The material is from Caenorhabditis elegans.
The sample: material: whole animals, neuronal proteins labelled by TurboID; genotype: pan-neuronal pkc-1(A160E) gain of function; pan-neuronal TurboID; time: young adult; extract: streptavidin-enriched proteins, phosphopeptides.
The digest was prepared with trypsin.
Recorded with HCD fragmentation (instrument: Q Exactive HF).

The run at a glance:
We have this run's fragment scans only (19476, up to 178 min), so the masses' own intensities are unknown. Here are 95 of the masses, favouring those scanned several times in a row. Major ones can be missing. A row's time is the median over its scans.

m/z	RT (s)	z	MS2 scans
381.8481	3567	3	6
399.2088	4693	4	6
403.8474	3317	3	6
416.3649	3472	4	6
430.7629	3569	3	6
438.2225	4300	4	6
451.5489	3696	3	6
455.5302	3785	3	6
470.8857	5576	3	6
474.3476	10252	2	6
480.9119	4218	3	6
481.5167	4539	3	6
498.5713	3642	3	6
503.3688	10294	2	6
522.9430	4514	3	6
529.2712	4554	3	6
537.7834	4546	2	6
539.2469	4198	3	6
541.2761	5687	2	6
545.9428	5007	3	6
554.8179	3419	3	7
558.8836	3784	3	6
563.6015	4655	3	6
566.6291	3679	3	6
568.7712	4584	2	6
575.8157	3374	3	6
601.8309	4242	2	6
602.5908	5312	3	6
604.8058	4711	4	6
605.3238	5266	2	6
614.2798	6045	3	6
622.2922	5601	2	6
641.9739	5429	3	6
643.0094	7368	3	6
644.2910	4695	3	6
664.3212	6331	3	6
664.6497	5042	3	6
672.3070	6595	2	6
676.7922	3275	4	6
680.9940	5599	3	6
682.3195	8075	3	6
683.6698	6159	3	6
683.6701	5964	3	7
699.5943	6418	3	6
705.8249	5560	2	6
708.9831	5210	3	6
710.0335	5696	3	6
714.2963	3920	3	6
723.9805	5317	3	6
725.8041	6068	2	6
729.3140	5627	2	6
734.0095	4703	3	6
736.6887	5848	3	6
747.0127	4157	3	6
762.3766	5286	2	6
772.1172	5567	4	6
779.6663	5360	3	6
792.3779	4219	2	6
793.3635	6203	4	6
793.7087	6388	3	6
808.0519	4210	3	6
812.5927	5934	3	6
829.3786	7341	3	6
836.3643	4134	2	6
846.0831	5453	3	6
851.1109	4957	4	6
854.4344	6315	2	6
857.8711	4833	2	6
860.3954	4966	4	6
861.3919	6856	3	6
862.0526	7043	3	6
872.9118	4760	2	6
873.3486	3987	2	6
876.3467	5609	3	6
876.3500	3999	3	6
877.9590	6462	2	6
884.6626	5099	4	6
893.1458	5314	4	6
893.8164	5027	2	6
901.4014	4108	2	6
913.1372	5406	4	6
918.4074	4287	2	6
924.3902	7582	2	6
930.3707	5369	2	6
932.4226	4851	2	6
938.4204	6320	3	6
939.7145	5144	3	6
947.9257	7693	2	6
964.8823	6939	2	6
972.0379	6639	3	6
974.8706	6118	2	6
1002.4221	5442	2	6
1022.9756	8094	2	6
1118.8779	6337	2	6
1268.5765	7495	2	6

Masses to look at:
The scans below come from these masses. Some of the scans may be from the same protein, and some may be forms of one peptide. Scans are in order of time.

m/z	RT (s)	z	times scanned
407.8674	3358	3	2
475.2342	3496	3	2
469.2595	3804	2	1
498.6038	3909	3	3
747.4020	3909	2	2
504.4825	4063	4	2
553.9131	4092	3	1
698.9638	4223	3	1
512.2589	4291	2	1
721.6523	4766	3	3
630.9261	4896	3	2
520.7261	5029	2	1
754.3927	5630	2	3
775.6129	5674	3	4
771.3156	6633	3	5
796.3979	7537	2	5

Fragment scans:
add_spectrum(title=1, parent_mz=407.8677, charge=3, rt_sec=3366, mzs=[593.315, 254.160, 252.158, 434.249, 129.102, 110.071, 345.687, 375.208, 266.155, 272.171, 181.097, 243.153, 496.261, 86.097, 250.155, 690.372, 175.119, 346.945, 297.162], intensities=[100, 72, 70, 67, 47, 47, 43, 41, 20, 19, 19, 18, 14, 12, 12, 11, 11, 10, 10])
Marked peaks: 593.315 = y5; 254.160 = b2; 434.249 = b4-H3PO4; 110.071 = immonium H; 345.687 = y6²⁺; 375.208 = precursor-H3PO4³⁺; 266.155 = b5-H3PO4²⁺; 272.171 = y2; 496.261 = y4; 690.372 = y6; 175.119 = y1; 297.162 = y5²⁺
Potential peptides:
#1 RPPT[+79.9663]PPSHPR 0.99

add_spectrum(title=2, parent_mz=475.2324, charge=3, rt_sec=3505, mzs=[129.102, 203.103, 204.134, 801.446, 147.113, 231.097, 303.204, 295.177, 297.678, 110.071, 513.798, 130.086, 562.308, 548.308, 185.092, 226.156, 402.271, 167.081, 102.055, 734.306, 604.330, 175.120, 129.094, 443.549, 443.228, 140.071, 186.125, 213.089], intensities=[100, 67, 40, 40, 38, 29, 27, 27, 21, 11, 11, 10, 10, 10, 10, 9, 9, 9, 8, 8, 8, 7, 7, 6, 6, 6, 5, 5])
Marked peaks: 129.102 = y1-H2O; 203.103 = a2; 204.134 = y2; 801.446 = y8; 147.113 = y1; 231.097 = b2; 303.204 = y3; 513.798 = y10²⁺; 130.086 = y1-NH3; 548.308 = y11-H3PO4²⁺; 226.156 = int. PK; 402.271 = y4; 102.055 = immonium E; 186.125 = y2-H2O; 213.089 = b2-H2O
Potential peptides:
#1 TES[+79.9663]PKPNSTVVGK 0.99

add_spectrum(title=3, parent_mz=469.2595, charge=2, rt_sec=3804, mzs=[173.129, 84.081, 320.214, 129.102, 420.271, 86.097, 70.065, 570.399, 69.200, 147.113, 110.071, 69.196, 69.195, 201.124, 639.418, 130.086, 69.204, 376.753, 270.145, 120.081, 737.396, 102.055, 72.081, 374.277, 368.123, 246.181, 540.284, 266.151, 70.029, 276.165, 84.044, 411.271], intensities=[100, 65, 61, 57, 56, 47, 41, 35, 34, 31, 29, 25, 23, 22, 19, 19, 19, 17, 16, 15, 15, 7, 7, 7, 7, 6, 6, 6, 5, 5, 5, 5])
Marked peaks: 173.129 = a2; 84.081 = immonium K-NH3; 320.214 = y6-H3PO4²⁺; 129.102 = y1-H2O; 420.271 = precursor-H3PO4²⁺; 86.097 = immonium L/I; 70.065 = immonium P; 570.399 = y5; 147.113 = y1; 201.124 = b2; 639.418 = y6-H3PO4; 130.086 = y1-NH3; 376.753 = y7-H3PO4²⁺; 270.145 = b3-H3PO4; 737.396 = y6; 72.081 = immonium V; 374.277 = y3; 368.123 = b3; 246.181 = y2
Potential peptides:
#1 SIS[+79.9663]PVKVK 0.99

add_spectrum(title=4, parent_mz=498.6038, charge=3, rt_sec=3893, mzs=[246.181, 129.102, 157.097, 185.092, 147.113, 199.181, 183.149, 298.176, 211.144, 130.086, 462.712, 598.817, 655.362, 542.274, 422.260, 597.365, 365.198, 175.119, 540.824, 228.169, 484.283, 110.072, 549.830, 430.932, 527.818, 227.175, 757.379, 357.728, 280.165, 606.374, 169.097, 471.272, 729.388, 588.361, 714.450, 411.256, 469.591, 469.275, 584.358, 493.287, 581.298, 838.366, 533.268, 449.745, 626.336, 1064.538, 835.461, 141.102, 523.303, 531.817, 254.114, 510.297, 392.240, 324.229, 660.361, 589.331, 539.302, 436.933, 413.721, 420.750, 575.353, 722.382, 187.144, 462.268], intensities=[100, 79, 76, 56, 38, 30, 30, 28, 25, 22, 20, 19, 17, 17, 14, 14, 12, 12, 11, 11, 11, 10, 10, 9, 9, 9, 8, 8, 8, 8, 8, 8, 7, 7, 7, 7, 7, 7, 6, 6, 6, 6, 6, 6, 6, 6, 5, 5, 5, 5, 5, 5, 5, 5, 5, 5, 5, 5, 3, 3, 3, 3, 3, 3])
Marked peaks: 246.181 = y2; 129.102 = y1-H2O; 157.097 = a2; 185.092 = b2; 147.113 = y1; 199.181 = int. LI-CO; 183.149 = int. PL-CO; 298.176 = b3; 211.144 = int. PL; 130.086 = y1-NH3; 598.817 = y10²⁺; 655.362 = y11²⁺; 542.274 = y9²⁺; 228.169 = y2-H2O; 549.830 = y10-H3PO4²⁺; 227.175 = int. LI; 357.728 = y6²⁺; 280.165 = b3-H2O; 606.374 = y11-H3PO4²⁺; 714.450 = y6; 411.256 = b4; 469.591 = y12³⁺; 469.275 = int. PKKD; 493.287 = y9-H3PO4²⁺; 533.268 = y9-H2O²⁺; 392.240 = y7-H3PO4²⁺; 324.229 = int. PLI
Potential peptides:
#1 SPLITTS[+79.9663]PKKDVK 0.90

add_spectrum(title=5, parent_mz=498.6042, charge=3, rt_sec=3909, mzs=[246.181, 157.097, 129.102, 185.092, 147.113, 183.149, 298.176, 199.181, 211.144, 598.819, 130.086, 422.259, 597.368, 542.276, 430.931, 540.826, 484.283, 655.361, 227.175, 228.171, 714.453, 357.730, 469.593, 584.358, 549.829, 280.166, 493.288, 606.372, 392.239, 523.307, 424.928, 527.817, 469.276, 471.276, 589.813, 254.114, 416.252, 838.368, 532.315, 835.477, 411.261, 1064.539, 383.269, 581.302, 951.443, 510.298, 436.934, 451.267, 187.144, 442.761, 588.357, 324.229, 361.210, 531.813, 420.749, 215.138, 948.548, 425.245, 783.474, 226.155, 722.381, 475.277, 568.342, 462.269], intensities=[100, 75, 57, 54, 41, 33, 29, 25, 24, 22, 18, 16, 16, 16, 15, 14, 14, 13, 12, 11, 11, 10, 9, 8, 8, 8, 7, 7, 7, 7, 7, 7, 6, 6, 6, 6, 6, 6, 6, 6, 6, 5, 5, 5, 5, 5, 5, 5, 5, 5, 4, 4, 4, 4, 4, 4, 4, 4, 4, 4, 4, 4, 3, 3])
Same precursor as scan 4 and at about the same time. Recurring here: scan 4's y1, y2, y6, y6²⁺, y9²⁺, y10²⁺, y11²⁺ and y12³⁺.
Marked peaks: 246.181 = y2; 157.097 = a2; 129.102 = y1-H2O; 185.092 = b2; 147.113 = y1; 183.149 = int. PL-CO; 298.176 = b3; 199.181 = int. LI-CO; 211.144 = int. PL; 598.819 = y10²⁺; 130.086 = y1-NH3; 542.276 = y9²⁺; 655.361 = y11²⁺; 227.175 = int. LI; 228.171 = y2-H2O; 714.453 = y6; 357.730 = y6²⁺; 469.593 = y12³⁺; 549.829 = y10-H3PO4²⁺; 280.166 = b3-H2O; 493.288 = y9-H3PO4²⁺; 606.372 = y11-H3PO4²⁺; 392.239 = y7-H3PO4²⁺; 469.276 = int. PKKD; 589.813 = y10-H2O²⁺; 411.261 = b4; 187.144 = int. IT-CO; 442.761 = y8-H3PO4²⁺; 324.229 = int. PLI; 361.210 = y3; 215.138 = int. IT; 783.474 = y7-H3PO4; 226.155 = int. PK; 568.342 = int. PKKDV
Potential peptides:
#1 SPLITTS[+79.9663]PKKDVK 0.95

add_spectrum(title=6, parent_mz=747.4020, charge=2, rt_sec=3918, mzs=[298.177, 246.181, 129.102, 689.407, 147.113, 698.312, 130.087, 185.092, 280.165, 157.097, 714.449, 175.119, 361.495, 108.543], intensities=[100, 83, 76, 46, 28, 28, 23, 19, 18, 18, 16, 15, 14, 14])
Same neutral mass as scan 4, at another charge and at about the same time. Shared peaks include that scan's b2, b3, y1, y2 and y6.
Marked peaks: 298.177 = b3; 246.181 = y2; 129.102 = y1-H2O; 147.113 = y1; 130.087 = y1-NH3; 185.092 = b2; 280.165 = b3-H2O; 157.097 = a2; 714.449 = y6
Potential peptides:
#1 SPLITTS[+79.9663]PKKDVK 0.60
#2 SPLIT[+79.9663]TSPKKDVK 0.20
#3 SPLITT[+79.9663]SPKKDVK 0.10
The site of the modification is ambiguous.

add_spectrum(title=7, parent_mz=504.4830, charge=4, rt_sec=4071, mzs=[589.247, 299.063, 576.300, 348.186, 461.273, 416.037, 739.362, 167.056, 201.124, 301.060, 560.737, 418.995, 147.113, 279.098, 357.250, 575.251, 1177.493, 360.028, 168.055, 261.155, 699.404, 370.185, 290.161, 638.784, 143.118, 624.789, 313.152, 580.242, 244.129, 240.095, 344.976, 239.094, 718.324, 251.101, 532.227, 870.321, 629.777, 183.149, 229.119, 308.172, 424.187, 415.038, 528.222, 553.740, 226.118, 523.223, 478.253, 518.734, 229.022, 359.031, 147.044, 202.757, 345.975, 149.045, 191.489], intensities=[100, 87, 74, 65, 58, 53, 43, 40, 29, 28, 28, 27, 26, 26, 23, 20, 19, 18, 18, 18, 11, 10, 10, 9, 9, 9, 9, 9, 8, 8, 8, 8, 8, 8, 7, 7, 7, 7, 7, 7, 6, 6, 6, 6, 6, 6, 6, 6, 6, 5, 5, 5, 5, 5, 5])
Marked peaks: 589.247 = b12²⁺; 576.300 = y5; 348.186 = y3; 461.273 = y4; 739.362 = y6; 201.124 = int. IS; 560.737 = b11²⁺; 147.113 = y1; 279.098 = int. YD; 1177.493 = b12; 261.155 = y2; 370.185 = y6²⁺; 290.161 = b3-H2O; 638.784 = b13²⁺; 143.118 = a2; 580.242 = b12-H2O²⁺; 244.129 = y2-NH3; 718.324 = b7; 251.101 = int. YD-CO; 532.227 = b10²⁺; 629.777 = b13-H2O²⁺; 229.119 = int. DI; 308.172 = b3; 424.187 = b8²⁺; 523.223 = b10-H2O²⁺
Potential peptides:
#1 GIHGEHSESEGGVYDISNK 0.99

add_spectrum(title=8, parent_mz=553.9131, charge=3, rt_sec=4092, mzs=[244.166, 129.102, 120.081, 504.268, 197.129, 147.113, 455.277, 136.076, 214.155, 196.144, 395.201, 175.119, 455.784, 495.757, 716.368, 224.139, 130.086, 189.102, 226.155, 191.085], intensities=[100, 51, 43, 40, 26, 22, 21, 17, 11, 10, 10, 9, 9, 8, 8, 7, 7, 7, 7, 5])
Marked peaks: nothing assigned
Potential peptides: no reliable match

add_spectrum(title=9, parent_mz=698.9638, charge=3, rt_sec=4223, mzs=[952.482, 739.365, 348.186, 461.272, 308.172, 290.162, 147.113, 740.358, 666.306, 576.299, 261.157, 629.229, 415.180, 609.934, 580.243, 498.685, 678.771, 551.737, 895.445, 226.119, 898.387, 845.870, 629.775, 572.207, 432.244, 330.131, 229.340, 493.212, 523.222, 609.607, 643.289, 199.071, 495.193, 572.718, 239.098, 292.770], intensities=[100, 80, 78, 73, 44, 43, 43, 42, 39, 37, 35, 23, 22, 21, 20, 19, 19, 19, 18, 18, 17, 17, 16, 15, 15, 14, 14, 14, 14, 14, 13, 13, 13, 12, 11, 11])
Compared with scan 7, the neutral mass is about 79.97 Da heavier. Shared peaks include scan 7's b3, y1, y2, y3, y4, y5 and y6. Shifted by that mass, divided by the ion's charge: scan 7's b10²⁺ to 572.207, b12²⁺ to 629.229, b13²⁺ to 678.771.
Marked peaks: 952.482 = y9; 739.365 = y6; 348.186 = y3; 461.272 = y4; 308.172 = b3; 290.162 = b3-H2O; 147.113 = y1; 666.306 = precursor-H3PO4³⁺; 576.299 = y5; 261.157 = y2; 629.229 = b12²⁺; 415.180 = b8-H3PO4²⁺; 580.243 = b12-H3PO4²⁺; 498.685 = b9-H2O²⁺; 678.771 = b13²⁺; 551.737 = b11-H3PO4²⁺; 895.445 = y8; 629.775 = b13-H3PO4²⁺; 572.207 = b10²⁺; 523.222 = b10-H3PO4²⁺
Potential peptides:
#1 GIHGEHS[+79.9663]ESEGGVYDISNK 0.85
#2 GIHGEHSES[+79.9663]EGGVYDISNK 0.10
The site of the modification is ambiguous.

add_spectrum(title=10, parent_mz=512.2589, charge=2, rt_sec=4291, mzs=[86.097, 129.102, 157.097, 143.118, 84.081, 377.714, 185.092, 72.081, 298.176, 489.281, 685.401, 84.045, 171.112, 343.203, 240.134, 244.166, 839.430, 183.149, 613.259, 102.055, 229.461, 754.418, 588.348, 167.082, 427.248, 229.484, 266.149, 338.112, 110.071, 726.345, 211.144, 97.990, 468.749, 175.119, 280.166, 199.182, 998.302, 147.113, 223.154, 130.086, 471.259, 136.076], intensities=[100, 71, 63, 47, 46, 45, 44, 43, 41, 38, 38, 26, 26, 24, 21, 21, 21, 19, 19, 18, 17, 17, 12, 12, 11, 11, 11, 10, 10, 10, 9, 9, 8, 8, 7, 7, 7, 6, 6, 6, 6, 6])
Marked peaks: 86.097 = immonium L/I; 129.102 = y1-H2O; 157.097 = a2; 84.081 = immonium K-NH3; 185.092 = b2; 298.176 = b3; 244.166 = y2; 839.430 = y7; 613.259 = y5; 167.082 = b2-H2O; 726.345 = y6; 468.749 = y8²⁺; 280.166 = b3-H2O; 147.113 = y1; 130.086 = y1-NH3
Potential peptides:
#1 SPLITTS[+79.9663]PK 0.45
#2 SPLIT[+79.9663]TSPK 0.35
#3 SPLITT[+79.9663]SPK 0.15
The site of the modification is ambiguous.

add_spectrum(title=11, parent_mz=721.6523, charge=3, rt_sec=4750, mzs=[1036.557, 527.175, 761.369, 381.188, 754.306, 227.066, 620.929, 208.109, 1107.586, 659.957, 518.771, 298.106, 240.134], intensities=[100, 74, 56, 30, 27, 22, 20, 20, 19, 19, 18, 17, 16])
Marked peaks: 761.369 = y6; 381.188 = y6²⁺
Potential peptides:
#1 IYYKIEHNC[+57.0215]T[+79.9663]YS[+79.9663]GKVK 0.10
#2 IY[+79.9663]YKIEHNC[+57.0215]TYS[+79.9663]GKVK 0.10
#3 IYYKIEHNC[+57.0215]TY[+79.9663]S[+79.9663]GKVK 0.10
#4 IY[+79.9663]YKIEHNC[+57.0215]T[+79.9663]YSGKVK 0.05
The site of the modification is ambiguous.

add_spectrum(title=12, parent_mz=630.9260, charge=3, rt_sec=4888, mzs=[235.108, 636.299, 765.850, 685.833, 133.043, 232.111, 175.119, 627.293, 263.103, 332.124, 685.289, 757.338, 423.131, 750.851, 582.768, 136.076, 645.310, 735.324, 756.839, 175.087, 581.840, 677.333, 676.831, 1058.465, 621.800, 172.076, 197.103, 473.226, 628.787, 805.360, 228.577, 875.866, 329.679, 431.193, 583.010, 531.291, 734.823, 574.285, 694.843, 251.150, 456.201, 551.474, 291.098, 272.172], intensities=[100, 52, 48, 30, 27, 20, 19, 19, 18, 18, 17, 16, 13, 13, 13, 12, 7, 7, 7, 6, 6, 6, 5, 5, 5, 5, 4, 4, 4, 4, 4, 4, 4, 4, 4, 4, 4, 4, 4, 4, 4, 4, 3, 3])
Marked peaks: 235.108 = a2; 636.299 = y11-H3PO4²⁺; 765.850 = y13-H3PO4²⁺; 685.833 = y12-H3PO4²⁺; 133.043 = immonium C(cam); 175.119 = y1; 263.103 = b2; 685.289 = y11²⁺; 423.131 = b3; 735.324 = b6; 1058.465 = y9-H3PO4; 473.226 = int. C[+57.0215]VGR; 805.360 = y6; 531.291 = y4; 734.823 = y12²⁺
Potential peptides:
#1 DFC[+57.0215]VGRPSS[+79.9663]C[+57.0215]NLNER 0.50
#2 DFC[+57.0215]VGRPS[+79.9663]SC[+57.0215]NLNER 0.50
The site of the modification is ambiguous.

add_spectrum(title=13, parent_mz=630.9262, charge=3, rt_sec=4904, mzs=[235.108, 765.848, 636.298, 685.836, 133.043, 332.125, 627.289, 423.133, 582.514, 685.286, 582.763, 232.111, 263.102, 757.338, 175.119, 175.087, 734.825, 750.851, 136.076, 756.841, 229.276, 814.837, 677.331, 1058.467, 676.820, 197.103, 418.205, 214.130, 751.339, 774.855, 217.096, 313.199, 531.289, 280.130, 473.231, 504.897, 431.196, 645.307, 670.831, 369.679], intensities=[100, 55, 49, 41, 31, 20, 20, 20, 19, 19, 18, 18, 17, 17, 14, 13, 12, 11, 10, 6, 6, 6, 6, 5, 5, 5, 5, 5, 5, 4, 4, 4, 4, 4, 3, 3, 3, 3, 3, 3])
Marked peaks: 235.108 = a2; 765.848 = y13-H3PO4²⁺; 636.298 = y11-H3PO4²⁺; 685.836 = y12-H3PO4²⁺; 133.043 = immonium C(cam); 423.133 = b3; 685.286 = y11²⁺; 263.102 = b2; 175.119 = y1; 734.825 = y12²⁺; 814.837 = y13²⁺; 1058.467 = y9-H3PO4; 418.205 = y3; 214.130 = int. GR; 313.199 = int. VGR; 531.289 = y4; 473.231 = int. C[+57.0215]VGR
Potential peptides:
#1 DFC[+57.0215]VGRPSS[+79.9663]C[+57.0215]NLNER 0.55
#2 DFC[+57.0215]VGRPS[+79.9663]SC[+57.0215]NLNER 0.40
The site of the modification is ambiguous.

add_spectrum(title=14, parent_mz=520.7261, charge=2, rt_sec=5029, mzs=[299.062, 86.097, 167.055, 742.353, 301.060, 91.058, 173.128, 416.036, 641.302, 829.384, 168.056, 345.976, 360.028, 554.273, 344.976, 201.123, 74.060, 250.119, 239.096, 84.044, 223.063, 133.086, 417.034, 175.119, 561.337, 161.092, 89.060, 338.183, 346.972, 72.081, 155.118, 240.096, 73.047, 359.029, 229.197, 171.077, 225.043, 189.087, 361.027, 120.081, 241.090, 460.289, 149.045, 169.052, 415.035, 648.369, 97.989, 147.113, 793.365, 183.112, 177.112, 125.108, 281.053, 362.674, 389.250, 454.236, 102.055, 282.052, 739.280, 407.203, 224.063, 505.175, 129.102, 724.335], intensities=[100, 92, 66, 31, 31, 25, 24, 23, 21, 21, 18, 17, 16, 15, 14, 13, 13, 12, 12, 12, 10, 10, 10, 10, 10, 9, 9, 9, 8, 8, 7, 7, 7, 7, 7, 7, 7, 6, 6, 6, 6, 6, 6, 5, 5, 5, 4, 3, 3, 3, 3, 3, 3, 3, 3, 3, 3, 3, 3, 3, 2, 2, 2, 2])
Marked peaks: 86.097 = immonium L/I; 742.353 = y6-H3PO4; 173.128 = a2; 641.302 = y5-H3PO4; 829.384 = y7-H3PO4; 554.273 = y4-H3PO4; 201.123 = b2; 74.060 = immonium T; 175.119 = y1; 338.183 = y2; 120.081 = immonium F; 183.112 = b2-H2O; 739.280 = y5; 407.203 = y3-H3PO4; 505.175 = y3
Potential peptides:
#1 LSTSFS[+79.9663]YR 0.98

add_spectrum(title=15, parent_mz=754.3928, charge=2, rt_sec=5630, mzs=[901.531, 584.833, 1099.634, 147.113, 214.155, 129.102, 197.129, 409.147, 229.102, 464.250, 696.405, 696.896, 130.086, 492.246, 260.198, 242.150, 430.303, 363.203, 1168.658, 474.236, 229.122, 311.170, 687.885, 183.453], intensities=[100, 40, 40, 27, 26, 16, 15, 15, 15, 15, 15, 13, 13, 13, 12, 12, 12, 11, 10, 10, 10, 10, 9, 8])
Marked peaks: 901.531 = y9; 584.833 = y12-H3PO4²⁺; 1099.634 = y11; 147.113 = y1; 214.155 = a2; 129.102 = y1-H2O; 409.147 = b3; 130.086 = y1-NH3; 260.198 = y2; 242.150 = b2; 430.303 = y4; 1168.658 = y12-H3PO4; 311.170 = b3-H3PO4
Potential peptides:
#1 QLS[+79.9663]PTPTTTAGLLK 0.90

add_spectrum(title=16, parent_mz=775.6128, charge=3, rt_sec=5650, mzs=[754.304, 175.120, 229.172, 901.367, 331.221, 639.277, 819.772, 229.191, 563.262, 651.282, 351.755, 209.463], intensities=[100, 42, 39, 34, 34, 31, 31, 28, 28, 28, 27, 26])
Marked peaks: 754.304 = y6; 175.120 = y1; 901.367 = y7; 639.277 = y5; 563.262 = b5
Potential peptides:
#1 RYGGEYGDS[+79.9663]DDEFDDSFDR 0.75
#2 RYGGEY[+79.9663]GDSDDEFDDSFDR 0.15
The site of the modification is ambiguous.

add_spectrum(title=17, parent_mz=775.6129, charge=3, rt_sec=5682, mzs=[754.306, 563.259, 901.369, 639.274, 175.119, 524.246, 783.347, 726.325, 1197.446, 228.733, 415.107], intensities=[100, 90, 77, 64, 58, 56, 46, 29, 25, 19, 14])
Marked peaks: 754.306 = y6; 563.259 = b5; 901.369 = y7; 639.274 = y5; 175.119 = y1; 524.246 = y4; 783.347 = b7; 726.325 = b6; 1197.446 = b11-H3PO4
Potential peptides:
#1 RYGGEYGDS[+79.9663]DDEFDDSFDR 0.99

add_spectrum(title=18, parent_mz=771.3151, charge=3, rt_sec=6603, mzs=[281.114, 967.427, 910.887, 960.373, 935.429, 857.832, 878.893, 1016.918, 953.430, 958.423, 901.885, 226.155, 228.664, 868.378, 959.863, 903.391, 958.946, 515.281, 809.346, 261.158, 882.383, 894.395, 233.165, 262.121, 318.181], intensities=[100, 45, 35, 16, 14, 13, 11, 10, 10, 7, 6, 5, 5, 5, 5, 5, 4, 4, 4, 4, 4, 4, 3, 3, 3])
Marked peaks: nothing assigned
Potential peptides: none found

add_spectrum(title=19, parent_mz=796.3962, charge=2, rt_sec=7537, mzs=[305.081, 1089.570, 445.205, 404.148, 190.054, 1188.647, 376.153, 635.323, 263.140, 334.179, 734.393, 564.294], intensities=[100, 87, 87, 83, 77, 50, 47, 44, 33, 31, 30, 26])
Marked peaks: 305.081 = b2; 404.148 = b3; 190.054 = b1; 1188.647 = y11; 376.153 = a3
Potential peptides:
#1 [+42.0106]-M[+15.9949]DVPSSSNVTGRRK 0.60

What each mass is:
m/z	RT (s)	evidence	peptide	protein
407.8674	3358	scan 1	RPPT[+79.9663]PPSHPR	rga-4
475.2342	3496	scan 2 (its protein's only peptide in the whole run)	TES[+79.9663]PKPNSTVVGK	C49A9.9 (rests on one peptide)
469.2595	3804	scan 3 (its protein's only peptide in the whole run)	SIS[+79.9663]PVKVK	DNA-binding protein (Q9XVP1) (rests on one peptide)
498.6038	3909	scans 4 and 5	SPLITTS[+79.9663]PKKDVK	C17H12.10
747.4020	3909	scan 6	SPLITTS[+79.9663]PKKDVK (site uncertain)	C17H12.10
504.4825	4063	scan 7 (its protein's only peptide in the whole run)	GIHGEHSESEGGVYDISNK	F46H5.3 (rests on one peptide)
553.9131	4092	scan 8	no label	-
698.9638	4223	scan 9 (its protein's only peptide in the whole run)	GIHGEHS[+79.9663]ESEGGVYDISNK (site uncertain)	F46H5.3 (rests on one peptide)
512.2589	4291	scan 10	SPLITTS[+79.9663]PK (site uncertain)	C17H12.10
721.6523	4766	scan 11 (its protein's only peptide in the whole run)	IYYKIEHNC[+57.0215]T[+79.9663]YS[+79.9663]GKVK (only a guess)	TransThyretin-Related family domain (O61524), if the peptide is right (rests on one peptide)
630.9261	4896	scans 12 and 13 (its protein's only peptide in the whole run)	DFC[+57.0215]VGRPSS[+79.9663]C[+57.0215]NLNER (site uncertain)	nhr-47 (rests on one peptide)
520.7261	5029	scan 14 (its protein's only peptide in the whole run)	LSTSFS[+79.9663]YR	acl-6 (rests on one peptide)
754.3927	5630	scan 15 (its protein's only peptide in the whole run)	QLS[+79.9663]PTPTTTAGLLK	Integrase zinc-binding domain-containing protein (Q21234) (rests on one peptide)
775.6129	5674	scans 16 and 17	RYGGEYGDS[+79.9663]DDEFDDSFDR	dpy-26
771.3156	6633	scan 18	no label	-
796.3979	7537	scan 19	[+42.0106]-M[+15.9949]DVPSSSNVTGRRK (uncertain)	dpy-26, if the peptide is right

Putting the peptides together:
- Scans 4, 5, 6 and 10: 2 peptides of Ion_trans_2 domain-containing protein (C17H12.10, O45081). These scans cover residues 12-24 of its 225 residues.